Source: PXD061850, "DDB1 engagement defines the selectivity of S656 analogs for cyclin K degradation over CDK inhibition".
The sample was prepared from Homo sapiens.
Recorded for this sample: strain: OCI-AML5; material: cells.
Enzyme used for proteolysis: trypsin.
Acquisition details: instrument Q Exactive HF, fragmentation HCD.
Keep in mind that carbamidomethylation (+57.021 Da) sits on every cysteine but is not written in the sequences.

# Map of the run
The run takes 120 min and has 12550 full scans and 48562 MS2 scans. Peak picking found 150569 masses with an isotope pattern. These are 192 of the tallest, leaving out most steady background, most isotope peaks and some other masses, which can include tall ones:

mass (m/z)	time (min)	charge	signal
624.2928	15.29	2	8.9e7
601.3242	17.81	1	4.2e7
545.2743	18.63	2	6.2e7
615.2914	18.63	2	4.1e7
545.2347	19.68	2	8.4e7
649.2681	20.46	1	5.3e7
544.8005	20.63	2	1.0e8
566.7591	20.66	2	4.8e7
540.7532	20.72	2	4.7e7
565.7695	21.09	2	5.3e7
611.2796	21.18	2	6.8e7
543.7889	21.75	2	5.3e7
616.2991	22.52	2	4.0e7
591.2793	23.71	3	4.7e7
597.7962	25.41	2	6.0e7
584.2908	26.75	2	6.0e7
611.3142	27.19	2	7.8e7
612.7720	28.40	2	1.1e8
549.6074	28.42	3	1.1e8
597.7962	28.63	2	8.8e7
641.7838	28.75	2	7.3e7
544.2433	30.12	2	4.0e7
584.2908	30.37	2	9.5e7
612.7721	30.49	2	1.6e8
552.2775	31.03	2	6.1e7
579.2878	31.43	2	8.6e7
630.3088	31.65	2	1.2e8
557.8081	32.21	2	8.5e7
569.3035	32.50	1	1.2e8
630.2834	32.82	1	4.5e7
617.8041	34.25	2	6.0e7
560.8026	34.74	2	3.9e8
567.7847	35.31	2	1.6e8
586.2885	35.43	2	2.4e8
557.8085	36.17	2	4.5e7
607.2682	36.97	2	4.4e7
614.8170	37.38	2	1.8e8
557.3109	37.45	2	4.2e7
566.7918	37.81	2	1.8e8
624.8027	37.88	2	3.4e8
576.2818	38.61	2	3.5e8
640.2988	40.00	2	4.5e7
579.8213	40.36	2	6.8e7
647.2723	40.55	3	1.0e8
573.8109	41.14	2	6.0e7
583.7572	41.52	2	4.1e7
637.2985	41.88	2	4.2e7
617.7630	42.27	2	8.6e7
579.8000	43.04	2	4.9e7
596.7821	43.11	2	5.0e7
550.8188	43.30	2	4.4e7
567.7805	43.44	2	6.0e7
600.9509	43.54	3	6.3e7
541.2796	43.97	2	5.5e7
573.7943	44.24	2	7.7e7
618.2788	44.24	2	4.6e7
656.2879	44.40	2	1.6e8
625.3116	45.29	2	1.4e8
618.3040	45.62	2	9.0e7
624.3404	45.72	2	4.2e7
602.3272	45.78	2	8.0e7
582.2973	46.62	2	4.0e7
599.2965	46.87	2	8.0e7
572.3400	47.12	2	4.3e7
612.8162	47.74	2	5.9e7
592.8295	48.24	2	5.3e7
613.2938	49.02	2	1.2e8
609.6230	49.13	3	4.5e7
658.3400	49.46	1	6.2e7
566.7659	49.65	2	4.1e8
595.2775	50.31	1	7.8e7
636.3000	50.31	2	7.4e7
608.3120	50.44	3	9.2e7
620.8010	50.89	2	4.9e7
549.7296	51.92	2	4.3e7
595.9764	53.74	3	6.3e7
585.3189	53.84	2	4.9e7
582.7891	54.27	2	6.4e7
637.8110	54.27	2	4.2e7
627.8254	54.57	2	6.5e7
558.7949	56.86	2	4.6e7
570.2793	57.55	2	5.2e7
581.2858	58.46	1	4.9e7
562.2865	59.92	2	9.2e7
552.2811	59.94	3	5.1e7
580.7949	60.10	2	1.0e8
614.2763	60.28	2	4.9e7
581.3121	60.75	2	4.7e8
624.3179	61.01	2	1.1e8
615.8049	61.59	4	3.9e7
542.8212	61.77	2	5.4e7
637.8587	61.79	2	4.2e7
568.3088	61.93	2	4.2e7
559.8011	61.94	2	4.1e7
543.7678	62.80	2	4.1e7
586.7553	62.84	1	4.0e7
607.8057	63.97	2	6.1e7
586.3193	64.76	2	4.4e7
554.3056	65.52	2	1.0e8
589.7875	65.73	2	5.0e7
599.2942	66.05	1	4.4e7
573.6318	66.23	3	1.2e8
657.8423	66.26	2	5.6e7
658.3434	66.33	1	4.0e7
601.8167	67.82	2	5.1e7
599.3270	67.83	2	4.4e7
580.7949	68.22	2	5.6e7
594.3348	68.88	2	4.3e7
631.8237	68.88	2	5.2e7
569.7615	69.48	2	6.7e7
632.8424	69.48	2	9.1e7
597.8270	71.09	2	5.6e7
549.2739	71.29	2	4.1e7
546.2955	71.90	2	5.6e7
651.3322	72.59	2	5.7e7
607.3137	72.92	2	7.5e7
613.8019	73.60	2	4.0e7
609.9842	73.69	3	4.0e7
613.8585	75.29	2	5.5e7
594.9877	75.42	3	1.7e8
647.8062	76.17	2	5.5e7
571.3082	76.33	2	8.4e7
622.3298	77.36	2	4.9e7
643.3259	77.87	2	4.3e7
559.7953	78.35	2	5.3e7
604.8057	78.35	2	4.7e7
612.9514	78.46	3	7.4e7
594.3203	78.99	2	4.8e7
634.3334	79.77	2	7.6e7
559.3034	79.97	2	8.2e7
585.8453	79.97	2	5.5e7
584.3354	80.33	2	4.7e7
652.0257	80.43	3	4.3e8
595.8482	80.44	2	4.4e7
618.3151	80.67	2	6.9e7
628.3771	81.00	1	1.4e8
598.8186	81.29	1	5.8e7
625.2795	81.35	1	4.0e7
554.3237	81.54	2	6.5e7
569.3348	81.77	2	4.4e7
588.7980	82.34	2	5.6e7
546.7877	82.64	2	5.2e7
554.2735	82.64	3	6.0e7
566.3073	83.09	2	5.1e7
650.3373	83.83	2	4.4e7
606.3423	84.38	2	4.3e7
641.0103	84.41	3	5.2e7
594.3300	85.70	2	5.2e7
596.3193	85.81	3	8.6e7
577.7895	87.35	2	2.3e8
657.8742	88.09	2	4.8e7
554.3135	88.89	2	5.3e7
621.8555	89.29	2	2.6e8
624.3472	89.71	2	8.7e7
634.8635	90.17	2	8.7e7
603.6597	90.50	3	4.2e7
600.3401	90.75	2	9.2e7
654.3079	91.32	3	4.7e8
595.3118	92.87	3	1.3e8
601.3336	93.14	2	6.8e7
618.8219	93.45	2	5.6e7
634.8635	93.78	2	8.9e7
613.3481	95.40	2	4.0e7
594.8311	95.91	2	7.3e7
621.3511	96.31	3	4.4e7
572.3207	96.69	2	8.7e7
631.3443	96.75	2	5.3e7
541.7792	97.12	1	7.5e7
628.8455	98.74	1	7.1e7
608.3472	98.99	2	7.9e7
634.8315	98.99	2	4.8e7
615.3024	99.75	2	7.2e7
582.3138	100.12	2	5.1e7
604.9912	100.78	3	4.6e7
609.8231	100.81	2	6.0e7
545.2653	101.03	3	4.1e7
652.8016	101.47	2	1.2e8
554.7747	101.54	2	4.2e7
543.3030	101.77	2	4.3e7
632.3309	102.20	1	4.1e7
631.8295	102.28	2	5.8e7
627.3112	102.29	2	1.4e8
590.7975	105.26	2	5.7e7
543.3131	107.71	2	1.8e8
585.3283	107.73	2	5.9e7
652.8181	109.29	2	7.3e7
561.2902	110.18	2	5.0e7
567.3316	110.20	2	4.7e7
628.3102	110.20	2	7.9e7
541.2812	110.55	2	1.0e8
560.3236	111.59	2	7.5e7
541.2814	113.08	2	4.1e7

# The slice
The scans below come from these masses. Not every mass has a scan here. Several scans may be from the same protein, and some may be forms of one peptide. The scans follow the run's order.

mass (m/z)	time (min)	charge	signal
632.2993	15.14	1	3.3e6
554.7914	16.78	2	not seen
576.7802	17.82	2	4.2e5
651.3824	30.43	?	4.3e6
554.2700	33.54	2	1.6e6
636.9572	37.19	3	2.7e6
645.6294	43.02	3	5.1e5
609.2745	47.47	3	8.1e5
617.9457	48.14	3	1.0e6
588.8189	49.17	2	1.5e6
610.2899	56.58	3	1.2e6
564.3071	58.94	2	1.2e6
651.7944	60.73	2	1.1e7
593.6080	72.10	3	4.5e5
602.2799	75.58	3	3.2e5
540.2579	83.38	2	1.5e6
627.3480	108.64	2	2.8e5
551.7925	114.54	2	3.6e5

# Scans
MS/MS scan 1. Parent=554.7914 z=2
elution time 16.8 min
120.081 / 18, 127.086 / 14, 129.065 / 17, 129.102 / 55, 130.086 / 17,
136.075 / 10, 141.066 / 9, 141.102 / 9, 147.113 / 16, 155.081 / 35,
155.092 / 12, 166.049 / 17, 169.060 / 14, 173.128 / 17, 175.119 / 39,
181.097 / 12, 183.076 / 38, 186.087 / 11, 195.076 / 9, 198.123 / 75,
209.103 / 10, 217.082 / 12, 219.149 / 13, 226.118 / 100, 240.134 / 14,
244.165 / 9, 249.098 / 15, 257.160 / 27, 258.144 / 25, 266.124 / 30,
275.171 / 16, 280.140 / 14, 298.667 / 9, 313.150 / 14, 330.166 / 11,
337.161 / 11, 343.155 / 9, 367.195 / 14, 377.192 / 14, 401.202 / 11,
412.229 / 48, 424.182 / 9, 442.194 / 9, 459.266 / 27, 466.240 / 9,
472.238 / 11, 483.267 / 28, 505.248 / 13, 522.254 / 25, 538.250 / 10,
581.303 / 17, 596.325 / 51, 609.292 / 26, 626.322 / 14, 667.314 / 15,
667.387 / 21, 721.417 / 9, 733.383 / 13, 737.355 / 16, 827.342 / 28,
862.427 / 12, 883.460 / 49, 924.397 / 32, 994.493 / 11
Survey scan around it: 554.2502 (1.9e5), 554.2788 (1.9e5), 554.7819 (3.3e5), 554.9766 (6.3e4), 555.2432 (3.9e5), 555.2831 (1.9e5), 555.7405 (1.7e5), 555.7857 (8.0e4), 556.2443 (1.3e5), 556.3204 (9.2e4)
Top candidate: (+26.02)-AQSELAAHQK
Assignment confidence: 85%
Marked peaks: {"226.118": "b2", "198.123": "a2", "129.102": "y1-H2O", "883.460": "y8", "412.229": "y3", "483.267": "y4", "257.160": "y2-H2O", "609.292": "b6-NH3", "258.144": "y2-NH3", "667.387": "y6", "130.086": "y1-NH3", "275.171": "y2", "147.113": "y1", "280.140": "internal AAH", "313.150": "b3", "330.166": "internal SEL", "401.202": "internal SELA", "337.161": "internal AHQ", "994.493": "y9-NH3", "538.250": "b5-NH3", "424.182": "b4-H2O", "442.194": "b4", "466.240": "y4-NH3"}

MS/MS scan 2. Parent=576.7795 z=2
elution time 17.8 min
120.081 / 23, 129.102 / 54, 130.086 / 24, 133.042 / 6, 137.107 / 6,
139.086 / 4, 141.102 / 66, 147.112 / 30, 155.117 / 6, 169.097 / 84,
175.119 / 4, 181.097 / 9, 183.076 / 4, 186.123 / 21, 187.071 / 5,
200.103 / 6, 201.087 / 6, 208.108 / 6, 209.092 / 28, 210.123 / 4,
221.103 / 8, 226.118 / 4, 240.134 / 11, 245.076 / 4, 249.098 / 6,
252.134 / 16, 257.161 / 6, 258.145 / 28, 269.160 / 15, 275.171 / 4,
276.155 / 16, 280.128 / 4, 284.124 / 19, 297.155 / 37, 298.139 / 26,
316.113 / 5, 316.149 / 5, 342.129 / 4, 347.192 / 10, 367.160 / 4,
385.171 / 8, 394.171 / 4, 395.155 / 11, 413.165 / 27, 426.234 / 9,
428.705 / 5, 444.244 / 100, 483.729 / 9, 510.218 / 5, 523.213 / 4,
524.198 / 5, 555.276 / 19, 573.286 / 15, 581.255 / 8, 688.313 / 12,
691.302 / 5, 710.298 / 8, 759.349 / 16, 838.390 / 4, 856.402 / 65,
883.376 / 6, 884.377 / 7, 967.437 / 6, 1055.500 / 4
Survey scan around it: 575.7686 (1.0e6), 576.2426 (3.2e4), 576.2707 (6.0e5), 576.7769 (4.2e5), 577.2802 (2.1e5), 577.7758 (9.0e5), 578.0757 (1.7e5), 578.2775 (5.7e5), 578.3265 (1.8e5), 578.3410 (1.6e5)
Top candidate: PAQPADEPAEK
Assignment confidence: 99%
Marked peaks: {"444.244": "y4", "169.097": "b2", "141.102": "a2", "856.402": "y8", "129.102": "y1-H2O", "297.155": "b3", "147.112": "y1", "258.145": "y2-H2O", "413.165": "internal PADE", "298.139": "internal EPA", "130.086": "y1-NH3", "555.276": "y5-H2O", "284.124": "internal PAD", "276.155": "y2", "759.349": "y7", "269.160": "a3", "573.286": "y5", "688.313": "y6", "347.192": "y3", "483.729": "y9-H2O++", "426.234": "y4-H2O", "581.255": "internal PADEPA", "200.103": "internal AQ", "967.437": "y9-NH3", "201.087": "internal AE", "510.218": "internal PADEP", "691.302": "b7-H2O", "428.705": "y8++", "187.071": "internal AD", "316.113": "internal ADE", "1055.500": "y10", "183.076": "internal AE-H2O", "280.128": "b3-NH3", "838.390": "y8-H2O", "342.129": "internal DEP", "226.118": "internal QP", "245.076": "internal DE"}

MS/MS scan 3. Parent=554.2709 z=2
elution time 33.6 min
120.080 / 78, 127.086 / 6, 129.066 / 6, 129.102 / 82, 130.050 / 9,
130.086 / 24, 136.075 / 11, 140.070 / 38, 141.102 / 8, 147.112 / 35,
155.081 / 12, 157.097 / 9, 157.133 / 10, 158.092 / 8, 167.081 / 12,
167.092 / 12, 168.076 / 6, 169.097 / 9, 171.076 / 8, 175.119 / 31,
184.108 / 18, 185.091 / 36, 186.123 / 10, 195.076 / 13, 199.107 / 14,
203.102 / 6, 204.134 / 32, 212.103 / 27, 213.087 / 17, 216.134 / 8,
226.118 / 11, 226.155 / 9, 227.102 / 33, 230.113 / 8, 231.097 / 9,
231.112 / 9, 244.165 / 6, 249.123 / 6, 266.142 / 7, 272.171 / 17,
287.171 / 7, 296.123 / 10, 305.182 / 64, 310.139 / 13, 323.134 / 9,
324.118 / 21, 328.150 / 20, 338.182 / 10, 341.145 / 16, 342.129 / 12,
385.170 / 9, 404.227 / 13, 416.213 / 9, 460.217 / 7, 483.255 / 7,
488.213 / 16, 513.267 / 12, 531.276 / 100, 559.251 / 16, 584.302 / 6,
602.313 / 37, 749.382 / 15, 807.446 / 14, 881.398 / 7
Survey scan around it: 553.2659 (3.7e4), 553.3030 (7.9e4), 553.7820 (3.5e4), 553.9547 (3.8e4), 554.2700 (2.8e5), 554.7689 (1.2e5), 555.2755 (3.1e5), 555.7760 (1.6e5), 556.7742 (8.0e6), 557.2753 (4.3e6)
Top candidate: QTEFAPETGK
Assignment confidence: 99%
Marked peaks: {"531.276": "y5", "129.102": "y1-H2O", "120.080": "imm F", "305.182": "y3", "602.313": "y6", "147.112": "y1", "227.102": "internal PE", "204.134": "y2", "212.103": "b2-H2O", "130.086": "y1-NH3", "328.150": "internal PET", "213.087": "b2-NH3", "488.213": "b4-H2O", "559.251": "b5-H2O", "341.145": "b3-H2O", "749.382": "y7", "199.107": "internal PE-CO", "310.139": "internal PET-H2O", "342.129": "b3-NH3", "513.267": "y5-H2O", "186.123": "y2-H2O", "231.097": "internal TE", "385.170": "internal PETG", "416.213": "y4-H2O", "169.097": "internal AP", "230.113": "b2", "141.102": "internal AP-CO", "287.171": "y3-H2O", "266.142": "y5++", "584.302": "y6-H2O", "203.102": "internal TE-CO"}

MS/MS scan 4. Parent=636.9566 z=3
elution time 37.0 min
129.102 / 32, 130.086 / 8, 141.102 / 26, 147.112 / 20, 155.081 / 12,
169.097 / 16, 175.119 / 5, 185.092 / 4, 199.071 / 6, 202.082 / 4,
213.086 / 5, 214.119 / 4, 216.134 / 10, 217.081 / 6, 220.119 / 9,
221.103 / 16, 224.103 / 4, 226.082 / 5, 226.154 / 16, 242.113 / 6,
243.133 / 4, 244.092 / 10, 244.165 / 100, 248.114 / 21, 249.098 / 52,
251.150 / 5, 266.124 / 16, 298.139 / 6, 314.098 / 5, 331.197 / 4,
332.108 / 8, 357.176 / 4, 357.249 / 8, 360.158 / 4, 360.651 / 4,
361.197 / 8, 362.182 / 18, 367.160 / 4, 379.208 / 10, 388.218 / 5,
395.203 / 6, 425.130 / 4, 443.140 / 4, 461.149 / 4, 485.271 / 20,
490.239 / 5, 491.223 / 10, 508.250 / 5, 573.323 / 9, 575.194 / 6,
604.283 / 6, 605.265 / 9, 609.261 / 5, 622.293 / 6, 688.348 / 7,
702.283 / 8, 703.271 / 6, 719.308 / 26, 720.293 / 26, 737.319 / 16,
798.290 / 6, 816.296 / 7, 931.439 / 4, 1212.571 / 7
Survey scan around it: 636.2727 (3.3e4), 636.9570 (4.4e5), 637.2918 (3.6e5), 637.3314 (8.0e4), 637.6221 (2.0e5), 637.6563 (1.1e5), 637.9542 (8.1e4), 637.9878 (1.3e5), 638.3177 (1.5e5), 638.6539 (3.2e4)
Top candidate: QHLENDPGSNEDTDIPK
Assignment confidence: 99%
Marked peaks: {"244.165": "y2", "249.098": "b2-NH3", "129.102": "y1-H2O", "720.293": "b6-NH3", "248.114": "b2-H2O", "147.112": "y1", "362.182": "b3-NH3", "266.124": "b2", "737.319": "b6", "226.154": "y2-H2O", "155.081": "internal PG", "379.208": "b3", "491.223": "b4-NH3", "244.092": "internal EN", "605.265": "b5-NH3", "573.323": "y5", "130.086": "y1-NH3", "357.249": "y3", "332.108": "internal DTD", "361.197": "b3-H2O", "688.348": "y6", "217.081": "internal DT", "199.071": "internal DT-H2O", "622.293": "b5", "604.283": "b5-H2O", "242.113": "internal PGS", "314.098": "internal DTD-H2O", "490.239": "b4-H2O", "508.250": "b4", "213.086": "internal DP", "226.082": "internal EN-H2O", "251.150": "internal HL", "243.133": "internal LE", "185.092": "internal DP-CO", "202.082": "internal SN", "931.439": "y8", "357.176": "internal LEN", "360.651": "b6-NH3++", "461.149": "internal EDTD", "224.103": "internal PGS-H2O", "360.158": "b6-H2O++"}

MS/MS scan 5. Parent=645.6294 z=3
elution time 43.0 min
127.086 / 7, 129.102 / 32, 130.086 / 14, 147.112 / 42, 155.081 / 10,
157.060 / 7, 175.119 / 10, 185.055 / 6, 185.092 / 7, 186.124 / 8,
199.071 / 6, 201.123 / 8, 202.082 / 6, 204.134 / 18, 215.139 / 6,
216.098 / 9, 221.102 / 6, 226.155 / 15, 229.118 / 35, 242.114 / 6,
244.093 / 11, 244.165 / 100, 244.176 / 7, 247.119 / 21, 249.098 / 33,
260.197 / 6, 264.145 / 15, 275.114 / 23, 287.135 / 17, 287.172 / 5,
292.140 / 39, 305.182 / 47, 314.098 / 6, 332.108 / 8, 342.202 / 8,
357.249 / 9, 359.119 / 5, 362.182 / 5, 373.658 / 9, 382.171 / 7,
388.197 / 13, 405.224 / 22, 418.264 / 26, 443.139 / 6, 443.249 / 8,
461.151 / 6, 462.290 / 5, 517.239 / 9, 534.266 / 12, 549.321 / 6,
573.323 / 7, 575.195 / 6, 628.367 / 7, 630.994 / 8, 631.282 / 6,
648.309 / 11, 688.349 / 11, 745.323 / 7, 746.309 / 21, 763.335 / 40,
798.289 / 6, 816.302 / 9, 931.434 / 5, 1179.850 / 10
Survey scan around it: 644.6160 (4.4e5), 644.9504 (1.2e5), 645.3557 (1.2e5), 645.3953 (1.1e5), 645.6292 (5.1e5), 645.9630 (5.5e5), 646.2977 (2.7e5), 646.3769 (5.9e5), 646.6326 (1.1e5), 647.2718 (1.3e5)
Compared with scan 4, this peptide measures about 26.02 Da heavier. Shared peaks include scan 4's y1, y2, y3, y5, y6 and y8. Moved by the same mass: scan 4's b2 to 292.140, b3 to 405.224, b4 to 534.266, b5 to 648.309, b6 to 763.335.
Top candidate: (+26.02)-QHLENDPGSNEDTDIPK
Assignment confidence: 80%
Marked peaks: {"244.165": "y2", "147.112": "y1", "763.335": "b6", "292.140": "b2", "229.118": "internal DI", "129.102": "y1-H2O", "275.114": "b2-NH3", "405.224": "b3", "746.309": "b6-NH3", "226.155": "y2-H2O", "264.145": "a2", "130.086": "y1-NH3", "388.197": "b3-NH3", "534.266": "b4", "688.349": "y6", "244.093": "internal EN", "648.309": "b5", "155.081": "b1", "216.098": "internal EN-CO", "373.658": "b6-NH3++", "517.239": "b4-NH3", "357.249": "y3", "332.108": "internal DTD", "201.123": "internal DI-CO", "573.323": "y5", "382.171": "b6++", "745.323": "b6-H2O", "127.086": "a1", "461.151": "internal EDTD", "314.098": "internal DTD-H2O", "631.282": "b5-NH3", "242.114": "internal PGS", "202.082": "internal SN", "931.434": "y8", "359.119": "internal END"}

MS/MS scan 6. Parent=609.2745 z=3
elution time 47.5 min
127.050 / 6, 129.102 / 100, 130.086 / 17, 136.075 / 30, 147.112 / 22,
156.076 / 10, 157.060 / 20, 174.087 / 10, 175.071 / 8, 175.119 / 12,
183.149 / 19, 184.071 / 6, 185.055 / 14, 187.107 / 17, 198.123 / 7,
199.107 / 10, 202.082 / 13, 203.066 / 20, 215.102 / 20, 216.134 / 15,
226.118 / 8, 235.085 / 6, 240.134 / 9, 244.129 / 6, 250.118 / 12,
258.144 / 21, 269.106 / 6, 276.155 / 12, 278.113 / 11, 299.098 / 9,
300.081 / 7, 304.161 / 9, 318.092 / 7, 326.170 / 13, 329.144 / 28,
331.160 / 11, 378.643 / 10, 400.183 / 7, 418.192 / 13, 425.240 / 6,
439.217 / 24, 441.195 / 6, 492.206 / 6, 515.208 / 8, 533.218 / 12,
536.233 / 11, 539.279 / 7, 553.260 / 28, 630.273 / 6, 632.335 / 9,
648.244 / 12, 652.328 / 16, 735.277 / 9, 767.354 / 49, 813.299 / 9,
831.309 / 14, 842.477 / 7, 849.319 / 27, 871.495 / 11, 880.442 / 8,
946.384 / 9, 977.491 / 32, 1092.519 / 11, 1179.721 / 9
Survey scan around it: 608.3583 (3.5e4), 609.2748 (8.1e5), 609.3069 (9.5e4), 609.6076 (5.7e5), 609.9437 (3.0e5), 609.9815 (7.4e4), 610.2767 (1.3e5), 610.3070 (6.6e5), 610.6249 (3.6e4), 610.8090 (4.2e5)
Top candidate: GGSDDSSKDPIDVNYEK
Assignment confidence: 99%
Marked peaks: {"129.102": "y1-H2O", "767.354": "y6", "977.491": "y8", "136.075": "imm Y", "553.260": "y4", "329.144": "internal DVN", "849.319": "b9", "439.217": "y3", "147.112": "y1", "258.144": "y2-H2O", "130.086": "y1-NH3", "652.328": "y5", "831.309": "b9-H2O", "326.170": "internal DPI", "418.192": "internal DSSK", "202.082": "b3", "276.155": "y2", "536.233": "y4-NH3", "331.160": "internal SKD", "1092.519": "y9", "174.087": "a3", "299.098": "b4-H2O", "880.442": "y7", "300.081": "internal SDD-H2O", "539.279": "internal PIDVN", "318.092": "internal SDD", "184.071": "b3-H2O", "492.206": "internal DVNY", "425.240": "internal PIDV", "441.195": "internal DPID"}

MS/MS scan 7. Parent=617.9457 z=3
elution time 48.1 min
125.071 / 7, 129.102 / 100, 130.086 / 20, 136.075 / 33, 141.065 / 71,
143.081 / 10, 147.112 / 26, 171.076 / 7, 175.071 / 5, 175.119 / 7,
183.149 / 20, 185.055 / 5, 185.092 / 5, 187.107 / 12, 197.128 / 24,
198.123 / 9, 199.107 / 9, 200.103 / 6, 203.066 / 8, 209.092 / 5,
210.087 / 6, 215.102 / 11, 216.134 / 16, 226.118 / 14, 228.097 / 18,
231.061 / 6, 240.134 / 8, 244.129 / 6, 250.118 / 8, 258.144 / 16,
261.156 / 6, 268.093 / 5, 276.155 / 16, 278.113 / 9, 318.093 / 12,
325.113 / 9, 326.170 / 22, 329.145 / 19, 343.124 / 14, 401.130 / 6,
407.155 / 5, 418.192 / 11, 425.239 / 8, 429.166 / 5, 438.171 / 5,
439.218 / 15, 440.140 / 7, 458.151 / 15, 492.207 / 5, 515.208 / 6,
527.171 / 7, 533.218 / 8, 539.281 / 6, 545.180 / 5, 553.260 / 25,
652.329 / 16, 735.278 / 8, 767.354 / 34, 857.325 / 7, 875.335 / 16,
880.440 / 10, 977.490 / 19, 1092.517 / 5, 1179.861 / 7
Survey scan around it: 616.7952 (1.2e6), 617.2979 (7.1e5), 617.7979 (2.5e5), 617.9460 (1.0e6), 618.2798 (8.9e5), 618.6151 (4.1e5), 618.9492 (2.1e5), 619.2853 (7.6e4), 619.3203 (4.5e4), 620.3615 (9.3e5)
Against scan 6, this peptide measures about 26.01 Da heavier. Shared peaks include scan 6's y2, y3, y4, y5, y6, y7, y8 and y9. Shifted by that mass: that scan's b3 to 228.097, b9 to 875.335.
Top candidate: (+26.02)-GGSDDSSKDPIDVNYEK
Assignment confidence: 90%
Marked peaks: {"129.102": "y1-H2O", "141.065": "b2", "767.354": "y6", "136.075": "imm Y", "147.112": "y1", "553.260": "y4", "326.170": "internal DPI", "130.086": "y1-NH3", "329.145": "internal DVN", "977.490": "y8", "228.097": "b3", "276.155": "y2", "258.144": "y2-H2O", "875.335": "b9", "216.134": "internal SK", "652.329": "y5", "439.218": "y3", "458.151": "b5", "343.124": "b4", "318.093": "internal SDD", "187.107": "internal DV-CO", "215.102": "internal DV", "418.192": "internal DSSK", "880.440": "y7", "278.113": "internal NY", "198.123": "internal SK-H2O", "325.113": "b4-H2O", "425.239": "internal PIDV", "203.066": "internal SD", "250.118": "internal NY-CO", "527.171": "b6-H2O", "857.325": "b9-H2O", "440.140": "b5-H2O", "539.281": "internal PIDVN", "231.061": "internal DD", "244.129": "internal KD", "210.087": "b3-H2O", "200.103": "a3", "175.071": "internal SS", "438.171": "b9++", "492.207": "internal DVNY", "545.180": "b6", "429.166": "b9-H2O++", "407.155": "internal NYE", "1092.517": "y9", "185.055": "internal SD-H2O"}

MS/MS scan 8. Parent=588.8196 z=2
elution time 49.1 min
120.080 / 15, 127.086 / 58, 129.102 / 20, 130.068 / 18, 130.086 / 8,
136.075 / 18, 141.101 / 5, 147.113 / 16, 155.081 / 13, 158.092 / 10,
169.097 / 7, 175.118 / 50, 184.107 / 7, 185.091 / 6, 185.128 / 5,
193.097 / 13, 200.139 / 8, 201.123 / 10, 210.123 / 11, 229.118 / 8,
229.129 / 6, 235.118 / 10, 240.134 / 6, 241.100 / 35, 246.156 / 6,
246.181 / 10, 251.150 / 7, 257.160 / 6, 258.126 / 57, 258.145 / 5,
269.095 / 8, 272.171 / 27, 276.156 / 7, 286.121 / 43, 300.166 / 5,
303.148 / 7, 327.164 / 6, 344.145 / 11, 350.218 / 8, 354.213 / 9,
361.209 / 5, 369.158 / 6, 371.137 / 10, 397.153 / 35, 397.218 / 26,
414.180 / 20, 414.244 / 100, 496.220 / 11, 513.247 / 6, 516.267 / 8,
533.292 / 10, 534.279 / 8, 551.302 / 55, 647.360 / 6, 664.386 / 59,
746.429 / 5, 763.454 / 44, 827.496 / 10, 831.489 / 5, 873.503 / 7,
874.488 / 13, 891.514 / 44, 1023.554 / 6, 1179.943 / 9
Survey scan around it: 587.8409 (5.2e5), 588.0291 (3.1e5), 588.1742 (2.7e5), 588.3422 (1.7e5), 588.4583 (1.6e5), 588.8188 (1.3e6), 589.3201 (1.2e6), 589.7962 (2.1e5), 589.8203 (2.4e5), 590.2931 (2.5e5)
Top candidate: (+26.02)-QMQVLHPAAR
Assignment confidence: 90%
Marked peaks: {"414.244": "y4", "664.386": "y6", "127.086": "a1", "258.126": "a2", "551.302": "y5", "175.118": "y1", "891.514": "y8", "763.454": "y7", "286.121": "b2", "397.153": "b3-NH3", "397.218": "y4-NH3", "414.180": "b3", "155.081": "b1", "874.488": "y8-NH3", "496.220": "b4-NH3", "158.092": "y1-NH3", "235.118": "internal HP", "350.218": "internal VLH", "269.095": "b2-NH3", "534.279": "y5-NH3", "251.150": "internal LH", "276.156": "y5++", "169.097": "internal PA", "240.134": "internal PAA", "229.129": "y2-NH3", "647.360": "y6-NH3", "513.247": "b4", "246.156": "y2", "300.166": "y3-NH3", "141.101": "internal PA-CO", "746.429": "y7-NH3"}

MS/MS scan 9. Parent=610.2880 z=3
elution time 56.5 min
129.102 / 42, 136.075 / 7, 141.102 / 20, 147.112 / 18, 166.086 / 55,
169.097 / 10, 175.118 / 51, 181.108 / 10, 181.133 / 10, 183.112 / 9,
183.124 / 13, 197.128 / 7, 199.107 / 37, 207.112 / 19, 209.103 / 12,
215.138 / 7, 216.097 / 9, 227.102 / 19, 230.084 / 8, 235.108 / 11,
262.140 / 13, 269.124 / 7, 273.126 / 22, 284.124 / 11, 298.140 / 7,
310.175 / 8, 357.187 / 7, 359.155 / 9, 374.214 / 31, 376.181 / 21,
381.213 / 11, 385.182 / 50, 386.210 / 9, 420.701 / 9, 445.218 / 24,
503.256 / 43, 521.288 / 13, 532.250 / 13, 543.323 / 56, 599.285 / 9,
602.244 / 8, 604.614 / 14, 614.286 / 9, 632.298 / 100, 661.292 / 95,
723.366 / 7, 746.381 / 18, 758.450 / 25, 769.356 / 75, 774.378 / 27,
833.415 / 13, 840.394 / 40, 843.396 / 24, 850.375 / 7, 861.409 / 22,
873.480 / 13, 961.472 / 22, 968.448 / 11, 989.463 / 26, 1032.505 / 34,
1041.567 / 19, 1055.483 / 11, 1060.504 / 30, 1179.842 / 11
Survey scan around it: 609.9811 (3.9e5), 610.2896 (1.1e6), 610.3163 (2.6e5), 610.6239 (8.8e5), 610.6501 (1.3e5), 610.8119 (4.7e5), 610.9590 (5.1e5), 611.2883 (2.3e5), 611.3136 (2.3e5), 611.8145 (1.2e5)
Top candidate: (+26.02)-RFDSELSQAHEEAQR
Assignment confidence: 75%
Marked peaks: {"632.298": "y5", "661.292": "b5", "769.356": "y6", "175.118": "y1", "385.182": "y6++", "503.256": "y4", "840.394": "y7", "1032.505": "a9", "374.214": "y3", "1060.504": "b9", "774.378": "b6", "989.463": "b8", "843.396": "b7-H2O", "445.218": "b3", "861.409": "b7", "961.472": "a8", "376.181": "y6-H2O++", "746.381": "a6", "604.614": "prec-NH3+++", "183.124": "b1", "532.250": "b4", "833.415": "a7", "209.103": "internal AH", "1055.483": "y9", "968.448": "y8", "181.108": "internal AH-CO", "614.286": "y5-H2O", "216.097": "internal SQ", "420.701": "y7++", "599.285": "b10++", "357.187": "y3-NH3"}

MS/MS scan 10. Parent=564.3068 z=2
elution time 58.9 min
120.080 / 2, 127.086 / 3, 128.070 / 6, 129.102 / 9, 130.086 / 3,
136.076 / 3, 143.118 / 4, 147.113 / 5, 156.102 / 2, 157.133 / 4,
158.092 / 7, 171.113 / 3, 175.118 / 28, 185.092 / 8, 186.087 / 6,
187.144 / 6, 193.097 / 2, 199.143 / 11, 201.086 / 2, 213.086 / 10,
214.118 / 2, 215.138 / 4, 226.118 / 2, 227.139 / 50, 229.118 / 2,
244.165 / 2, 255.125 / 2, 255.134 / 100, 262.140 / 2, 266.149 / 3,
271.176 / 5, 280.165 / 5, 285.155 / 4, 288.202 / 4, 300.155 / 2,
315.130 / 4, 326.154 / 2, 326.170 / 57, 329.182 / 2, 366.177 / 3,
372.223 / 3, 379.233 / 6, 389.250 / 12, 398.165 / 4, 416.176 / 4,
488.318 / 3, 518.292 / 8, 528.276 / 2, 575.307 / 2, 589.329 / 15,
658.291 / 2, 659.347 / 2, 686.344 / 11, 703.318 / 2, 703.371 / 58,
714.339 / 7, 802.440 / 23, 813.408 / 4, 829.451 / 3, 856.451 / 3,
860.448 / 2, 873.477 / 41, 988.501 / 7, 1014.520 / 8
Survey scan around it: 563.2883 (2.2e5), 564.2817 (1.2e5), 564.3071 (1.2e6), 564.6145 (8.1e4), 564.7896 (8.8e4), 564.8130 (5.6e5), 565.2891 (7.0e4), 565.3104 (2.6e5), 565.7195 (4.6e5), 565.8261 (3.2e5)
Top candidate: (+26.02)-IDAVNAETIR
Assignment confidence: 85%
Marked peaks: {"255.134": "b2", "703.371": "y6", "326.170": "b3", "227.139": "a2", "873.477": "y8", "175.118": "y1", "802.440": "y7", "589.329": "y5", "389.250": "y3", "686.344": "y6-NH3", "518.292": "y4", "988.501": "y9", "158.092": "y1-NH3", "186.087": "internal NA", "187.144": "internal TI-CO", "271.176": "y2-NH3", "215.138": "internal TI", "143.118": "internal AV-CO", "288.202": "y2", "315.130": "internal NAE", "416.176": "internal NAET", "285.155": "internal AVN", "372.223": "y3-NH3", "856.451": "y8-NH3", "171.113": "internal AV", "214.118": "internal VN", "201.086": "internal AE"}

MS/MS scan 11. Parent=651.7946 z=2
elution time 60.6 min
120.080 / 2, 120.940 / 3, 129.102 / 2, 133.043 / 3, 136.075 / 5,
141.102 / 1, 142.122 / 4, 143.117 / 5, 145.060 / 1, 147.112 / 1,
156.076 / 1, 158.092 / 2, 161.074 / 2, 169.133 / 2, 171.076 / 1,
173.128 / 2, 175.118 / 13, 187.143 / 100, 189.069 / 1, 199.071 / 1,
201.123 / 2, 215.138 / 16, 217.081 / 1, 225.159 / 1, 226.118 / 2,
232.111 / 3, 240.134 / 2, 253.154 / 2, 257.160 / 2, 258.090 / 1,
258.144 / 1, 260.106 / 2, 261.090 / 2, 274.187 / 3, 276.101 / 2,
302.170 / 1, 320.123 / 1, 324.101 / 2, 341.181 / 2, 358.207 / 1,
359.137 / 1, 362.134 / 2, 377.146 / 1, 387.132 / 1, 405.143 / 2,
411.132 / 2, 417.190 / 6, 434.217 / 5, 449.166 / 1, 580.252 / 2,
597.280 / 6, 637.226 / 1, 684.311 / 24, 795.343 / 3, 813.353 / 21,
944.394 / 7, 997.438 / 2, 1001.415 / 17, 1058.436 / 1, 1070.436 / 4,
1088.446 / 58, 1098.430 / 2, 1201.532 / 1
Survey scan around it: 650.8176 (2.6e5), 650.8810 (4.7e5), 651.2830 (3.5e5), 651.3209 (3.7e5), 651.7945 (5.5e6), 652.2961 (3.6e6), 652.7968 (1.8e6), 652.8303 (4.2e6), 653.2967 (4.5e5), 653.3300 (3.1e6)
Top candidate: TLSGMESYCVR
Assignment confidence: 99%
Marked peaks: {"187.143": "a2", "1088.446": "y9", "684.311": "y5", "813.353": "y6", "1001.415": "y8", "215.138": "b2", "175.118": "y1", "944.394": "y7", "597.280": "y4", "417.190": "y3-NH3", "136.075": "imm Y", "434.217": "y3", "1070.436": "y9-H2O", "795.343": "y6-H2O", "133.043": "imm C(cam)", "274.187": "y2", "232.111": "internal CV-CO", "201.123": "internal LS", "257.160": "y2-NH3", "261.090": "internal ME", "411.132": "internal SYC", "276.101": "internal SGM", "260.106": "internal CV", "158.092": "y1-NH3", "240.134": "internal LSG-H2O", "405.143": "internal SGME", "341.181": "b4-H2O", "324.101": "internal YC", "173.128": "internal LS-CO", "580.252": "y4-NH3", "161.074": "internal GM-CO", "189.069": "internal GM", "145.060": "internal SG", "199.071": "internal ES-H2O", "217.081": "internal ES", "258.090": "internal SGM-H2O", "258.144": "internal LSG", "302.170": "b3", "1201.532": "y10"}

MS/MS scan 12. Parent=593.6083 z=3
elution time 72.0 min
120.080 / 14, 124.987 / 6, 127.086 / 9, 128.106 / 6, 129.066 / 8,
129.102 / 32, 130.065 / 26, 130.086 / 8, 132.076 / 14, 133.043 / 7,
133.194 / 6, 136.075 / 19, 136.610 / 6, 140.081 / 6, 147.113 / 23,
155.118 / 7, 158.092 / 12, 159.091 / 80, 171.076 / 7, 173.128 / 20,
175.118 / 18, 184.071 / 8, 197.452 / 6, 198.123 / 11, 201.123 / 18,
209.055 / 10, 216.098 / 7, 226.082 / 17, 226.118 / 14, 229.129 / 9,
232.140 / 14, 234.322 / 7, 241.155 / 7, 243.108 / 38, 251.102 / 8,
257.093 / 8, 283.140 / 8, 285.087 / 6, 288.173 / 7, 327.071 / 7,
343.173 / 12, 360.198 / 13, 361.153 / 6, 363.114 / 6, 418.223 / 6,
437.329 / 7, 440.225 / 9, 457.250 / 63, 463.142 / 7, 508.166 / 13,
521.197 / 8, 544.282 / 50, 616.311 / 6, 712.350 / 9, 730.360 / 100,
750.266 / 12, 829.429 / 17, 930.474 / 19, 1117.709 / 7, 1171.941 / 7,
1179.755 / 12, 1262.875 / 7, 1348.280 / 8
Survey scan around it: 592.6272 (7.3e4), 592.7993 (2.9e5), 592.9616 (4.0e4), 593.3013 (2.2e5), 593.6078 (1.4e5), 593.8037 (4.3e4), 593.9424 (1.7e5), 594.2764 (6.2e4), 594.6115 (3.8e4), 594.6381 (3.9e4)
Top candidate: NQYDNDVTVWSPQGR
Assignment confidence: 99%
Marked peaks: {"730.360": "y6", "159.091": "imm W", "457.250": "y4", "544.282": "y5", "243.108": "b2", "173.128": "internal VT-CO", "136.075": "imm Y", "930.474": "y8", "201.123": "internal VT", "175.118": "y1", "829.429": "y7", "226.082": "b2-NH3", "226.118": "internal PQ", "232.140": "y2", "360.198": "y3", "508.166": "internal YDND", "750.266": "b6", "343.173": "y3-NH3", "158.092": "y1-NH3", "198.123": "internal PQ-CO", "229.129": "y4++", "440.225": "y4-NH3", "712.350": "y6-H2O", "521.197": "b4", "283.140": "internal PQG"}

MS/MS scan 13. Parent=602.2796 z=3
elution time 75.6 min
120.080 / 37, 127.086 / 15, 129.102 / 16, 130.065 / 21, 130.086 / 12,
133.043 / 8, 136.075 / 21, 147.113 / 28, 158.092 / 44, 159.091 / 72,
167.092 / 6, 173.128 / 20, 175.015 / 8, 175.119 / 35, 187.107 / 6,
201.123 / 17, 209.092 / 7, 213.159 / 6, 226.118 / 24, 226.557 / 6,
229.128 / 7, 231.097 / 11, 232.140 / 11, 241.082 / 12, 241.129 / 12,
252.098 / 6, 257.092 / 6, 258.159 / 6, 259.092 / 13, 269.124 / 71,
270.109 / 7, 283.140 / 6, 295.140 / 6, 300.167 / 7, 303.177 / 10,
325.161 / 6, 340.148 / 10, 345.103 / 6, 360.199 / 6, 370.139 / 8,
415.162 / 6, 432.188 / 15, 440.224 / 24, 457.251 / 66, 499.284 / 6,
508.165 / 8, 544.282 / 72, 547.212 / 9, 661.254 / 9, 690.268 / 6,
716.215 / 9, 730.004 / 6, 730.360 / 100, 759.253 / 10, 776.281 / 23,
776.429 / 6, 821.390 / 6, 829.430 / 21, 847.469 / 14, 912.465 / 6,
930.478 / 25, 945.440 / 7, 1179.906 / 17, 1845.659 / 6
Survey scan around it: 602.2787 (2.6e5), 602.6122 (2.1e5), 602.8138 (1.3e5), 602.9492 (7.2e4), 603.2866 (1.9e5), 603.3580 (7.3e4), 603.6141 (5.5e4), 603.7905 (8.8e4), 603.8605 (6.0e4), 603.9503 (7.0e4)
Against scan 12, the neutral mass is about 26.01 Da heavier. Shared peaks include that scan's y2, y3, y4, y4++, y5, y6, y7 and y8. Shifted by that mass: that scan's b2 to 269.124, b4 to 547.212, b6 to 776.281.
Top candidate: (+26.02)-NQYDNDVTVWSPQGR
Assignment confidence: 85%
Marked peaks: {"730.360": "y6", "159.091": "imm W", "544.282": "y5", "269.124": "b2", "457.251": "y4", "158.092": "y1-NH3", "175.119": "y1", "930.478": "y8", "226.118": "internal PQ", "440.224": "y4-NH3", "776.281": "b6", "829.430": "y7", "136.075": "imm Y", "173.128": "internal VT-CO", "201.123": "internal VT", "432.188": "b3", "241.129": "a2", "232.140": "y2", "759.253": "b6-NH3", "661.254": "b5", "547.212": "b4", "508.165": "internal YDND", "229.128": "y4++", "360.199": "y3", "345.103": "internal DND", "252.098": "b2-NH3", "283.140": "internal PQG", "415.162": "b3-NH3", "912.465": "y8-H2O"}

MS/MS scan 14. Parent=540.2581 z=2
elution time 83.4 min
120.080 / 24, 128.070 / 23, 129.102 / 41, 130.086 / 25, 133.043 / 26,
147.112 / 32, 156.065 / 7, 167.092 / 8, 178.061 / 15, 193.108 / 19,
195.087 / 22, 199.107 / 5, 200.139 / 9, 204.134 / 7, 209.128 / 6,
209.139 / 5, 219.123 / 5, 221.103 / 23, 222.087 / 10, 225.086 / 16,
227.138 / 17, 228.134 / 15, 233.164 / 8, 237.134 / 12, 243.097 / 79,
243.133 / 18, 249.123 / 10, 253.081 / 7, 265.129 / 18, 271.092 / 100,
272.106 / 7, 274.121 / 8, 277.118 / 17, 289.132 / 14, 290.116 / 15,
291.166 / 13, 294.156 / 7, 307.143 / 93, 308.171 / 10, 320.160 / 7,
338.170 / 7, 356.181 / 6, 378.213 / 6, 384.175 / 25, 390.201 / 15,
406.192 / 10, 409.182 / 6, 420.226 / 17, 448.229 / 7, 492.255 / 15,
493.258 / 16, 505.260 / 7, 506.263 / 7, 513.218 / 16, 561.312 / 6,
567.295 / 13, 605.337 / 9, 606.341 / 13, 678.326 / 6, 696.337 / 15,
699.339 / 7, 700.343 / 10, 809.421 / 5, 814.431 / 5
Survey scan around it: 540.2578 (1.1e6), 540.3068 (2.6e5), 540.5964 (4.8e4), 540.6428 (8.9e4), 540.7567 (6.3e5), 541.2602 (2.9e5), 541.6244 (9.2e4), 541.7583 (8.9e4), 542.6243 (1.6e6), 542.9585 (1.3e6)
Top candidate: (+26.02)-EDIEFICK
Assignment confidence: 90%
Marked peaks: {"271.092": "b2", "307.143": "y2", "243.097": "a2", "129.102": "y1-H2O", "147.112": "y1", "133.043": "imm C(cam)", "130.086": "y1-NH3", "384.175": "b3", "120.080": "imm F", "128.070": "a1", "243.133": "internal IE", "420.226": "y3", "277.118": "internal EF", "513.218": "b4", "390.201": "internal IEF", "696.337": "y5", "290.116": "y2-NH3", "289.132": "y2-H2O", "567.295": "y4", "249.123": "internal EF-CO", "274.121": "internal IC", "253.081": "b2-H2O", "156.065": "b1", "356.181": "a3", "678.326": "y5-H2O", "809.421": "y6"}

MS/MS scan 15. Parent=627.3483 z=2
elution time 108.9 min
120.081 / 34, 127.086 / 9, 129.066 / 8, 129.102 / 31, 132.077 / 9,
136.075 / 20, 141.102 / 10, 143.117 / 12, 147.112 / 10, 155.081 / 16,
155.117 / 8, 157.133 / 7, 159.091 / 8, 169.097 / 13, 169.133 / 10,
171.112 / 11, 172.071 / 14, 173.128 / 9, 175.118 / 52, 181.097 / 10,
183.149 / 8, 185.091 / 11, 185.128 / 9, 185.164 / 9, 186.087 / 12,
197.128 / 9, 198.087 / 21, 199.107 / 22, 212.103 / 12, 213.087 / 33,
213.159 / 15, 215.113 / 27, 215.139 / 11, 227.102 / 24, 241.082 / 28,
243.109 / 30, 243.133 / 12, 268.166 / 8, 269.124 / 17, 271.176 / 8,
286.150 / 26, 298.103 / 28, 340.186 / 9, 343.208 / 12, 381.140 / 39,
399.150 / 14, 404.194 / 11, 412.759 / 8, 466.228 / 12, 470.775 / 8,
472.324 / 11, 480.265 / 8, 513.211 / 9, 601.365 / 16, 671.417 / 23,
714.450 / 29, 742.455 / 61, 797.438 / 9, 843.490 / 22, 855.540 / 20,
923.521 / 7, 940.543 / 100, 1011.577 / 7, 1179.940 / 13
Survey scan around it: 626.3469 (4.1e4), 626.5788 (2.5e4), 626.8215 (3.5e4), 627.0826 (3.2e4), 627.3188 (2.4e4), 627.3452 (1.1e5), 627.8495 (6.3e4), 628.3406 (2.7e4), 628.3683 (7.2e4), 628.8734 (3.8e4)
Top candidate: AGGGAPEIELALR
Assignment confidence: 99%
Marked peaks: {"940.543": "y8", "175.118": "y1", "243.109": "b4", "714.450": "y6", "215.113": "a4", "843.490": "y7", "601.365": "y5", "172.071": "internal GGG", "186.087": "b3", "472.324": "y4", "340.186": "internal PEI", "271.176": "y2-NH3", "129.066": "b2", "470.775": "y8++", "1011.577": "y9", "923.521": "y8-NH3"}

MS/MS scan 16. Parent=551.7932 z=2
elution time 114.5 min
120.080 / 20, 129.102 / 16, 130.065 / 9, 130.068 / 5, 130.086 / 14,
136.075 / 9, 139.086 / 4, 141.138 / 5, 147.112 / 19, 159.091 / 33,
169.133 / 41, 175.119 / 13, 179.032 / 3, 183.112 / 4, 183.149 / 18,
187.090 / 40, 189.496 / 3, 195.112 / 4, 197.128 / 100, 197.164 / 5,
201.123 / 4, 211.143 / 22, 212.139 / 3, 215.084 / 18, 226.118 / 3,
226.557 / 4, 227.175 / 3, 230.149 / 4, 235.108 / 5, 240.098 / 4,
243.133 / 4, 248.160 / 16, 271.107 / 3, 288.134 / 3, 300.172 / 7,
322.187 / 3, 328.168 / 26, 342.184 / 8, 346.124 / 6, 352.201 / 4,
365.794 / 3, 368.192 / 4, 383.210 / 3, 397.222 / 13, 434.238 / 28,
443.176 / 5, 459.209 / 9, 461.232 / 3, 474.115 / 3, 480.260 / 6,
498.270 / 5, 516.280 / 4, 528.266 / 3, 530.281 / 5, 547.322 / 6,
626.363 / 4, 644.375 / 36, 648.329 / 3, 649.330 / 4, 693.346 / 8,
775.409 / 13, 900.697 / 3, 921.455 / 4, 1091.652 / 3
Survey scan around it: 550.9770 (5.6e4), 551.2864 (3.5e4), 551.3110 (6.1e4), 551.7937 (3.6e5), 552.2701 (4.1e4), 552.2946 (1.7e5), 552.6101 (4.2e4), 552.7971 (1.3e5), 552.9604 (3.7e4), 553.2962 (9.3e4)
Top candidate: (+26.02)-LGMMPLWTK
Assignment confidence: 90%
Marked peaks: {"197.128": "b2", "169.133": "a2", "644.375": "y5", "159.091": "imm W", "434.238": "y3", "328.168": "b3", "211.143": "internal PL", "147.112": "y1", "183.149": "internal PL-CO", "248.160": "y2", "129.102": "y1-H2O", "130.086": "y1-NH3", "397.222": "internal PLW", "775.409": "y6", "459.209": "b4", "342.184": "internal MPL", "300.172": "a3", "547.322": "y4", "498.270": "internal PLWT", "230.149": "y2-H2O", "626.363": "y5-H2O", "528.266": "internal MPLW", "288.134": "internal WT"}

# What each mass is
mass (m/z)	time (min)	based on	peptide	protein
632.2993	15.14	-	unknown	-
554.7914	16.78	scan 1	(+26.02)-AQSELAAHQK	PSMA1
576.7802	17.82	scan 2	PAQPADEPAEK	PSMA1
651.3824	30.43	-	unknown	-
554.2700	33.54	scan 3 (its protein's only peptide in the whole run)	QTEFAPETGK	ARL14EP (rests on one peptide)
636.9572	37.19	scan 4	QHLENDPGSNEDTDIPK	TXNL1
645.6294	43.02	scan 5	(+26.02)-QHLENDPGSNEDTDIPK (uncertain)	TXNL1, if the peptide is right
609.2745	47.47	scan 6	GGSDDSSKDPIDVNYEK	PARP1
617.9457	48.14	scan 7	(+26.02)-GGSDDSSKDPIDVNYEK	PARP1
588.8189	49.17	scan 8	(+26.02)-QMQVLHPAAR	CCT4
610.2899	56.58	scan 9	(+26.02)-RFDSELSQAHEEAQR (uncertain)	MYO18A, if the peptide is right
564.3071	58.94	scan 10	(+26.02)-IDAVNAETIR	PMPCB
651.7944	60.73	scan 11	TLSGMESYCVR	CCT4
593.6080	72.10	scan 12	NQYDNDVTVWSPQGR	PSMA1
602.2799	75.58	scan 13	(+26.02)-NQYDNDVTVWSPQGR	PSMA1
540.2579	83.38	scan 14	(+26.02)-EDIEFICK	CCT4
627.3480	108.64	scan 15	AGGGAPEIELALR	CCT4
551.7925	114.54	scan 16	(+26.02)-LGMMPLWTK	MRPL3

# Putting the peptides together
- Scans 1, 2, 12 and 13: 3 peptides of Proteasome subunit alpha type-1 (PSMA1, P25786). These scans cover residues 4-18, 52-61 and 246-256 of its 263 residues.
- Scans 8, 11, 14 and 15: 4 peptides of T-complex protein 1 subunit delta (CCT4, P50991). These scans cover residues 80-89, 331-338, 423-435 and 442-452 of its 539 residues.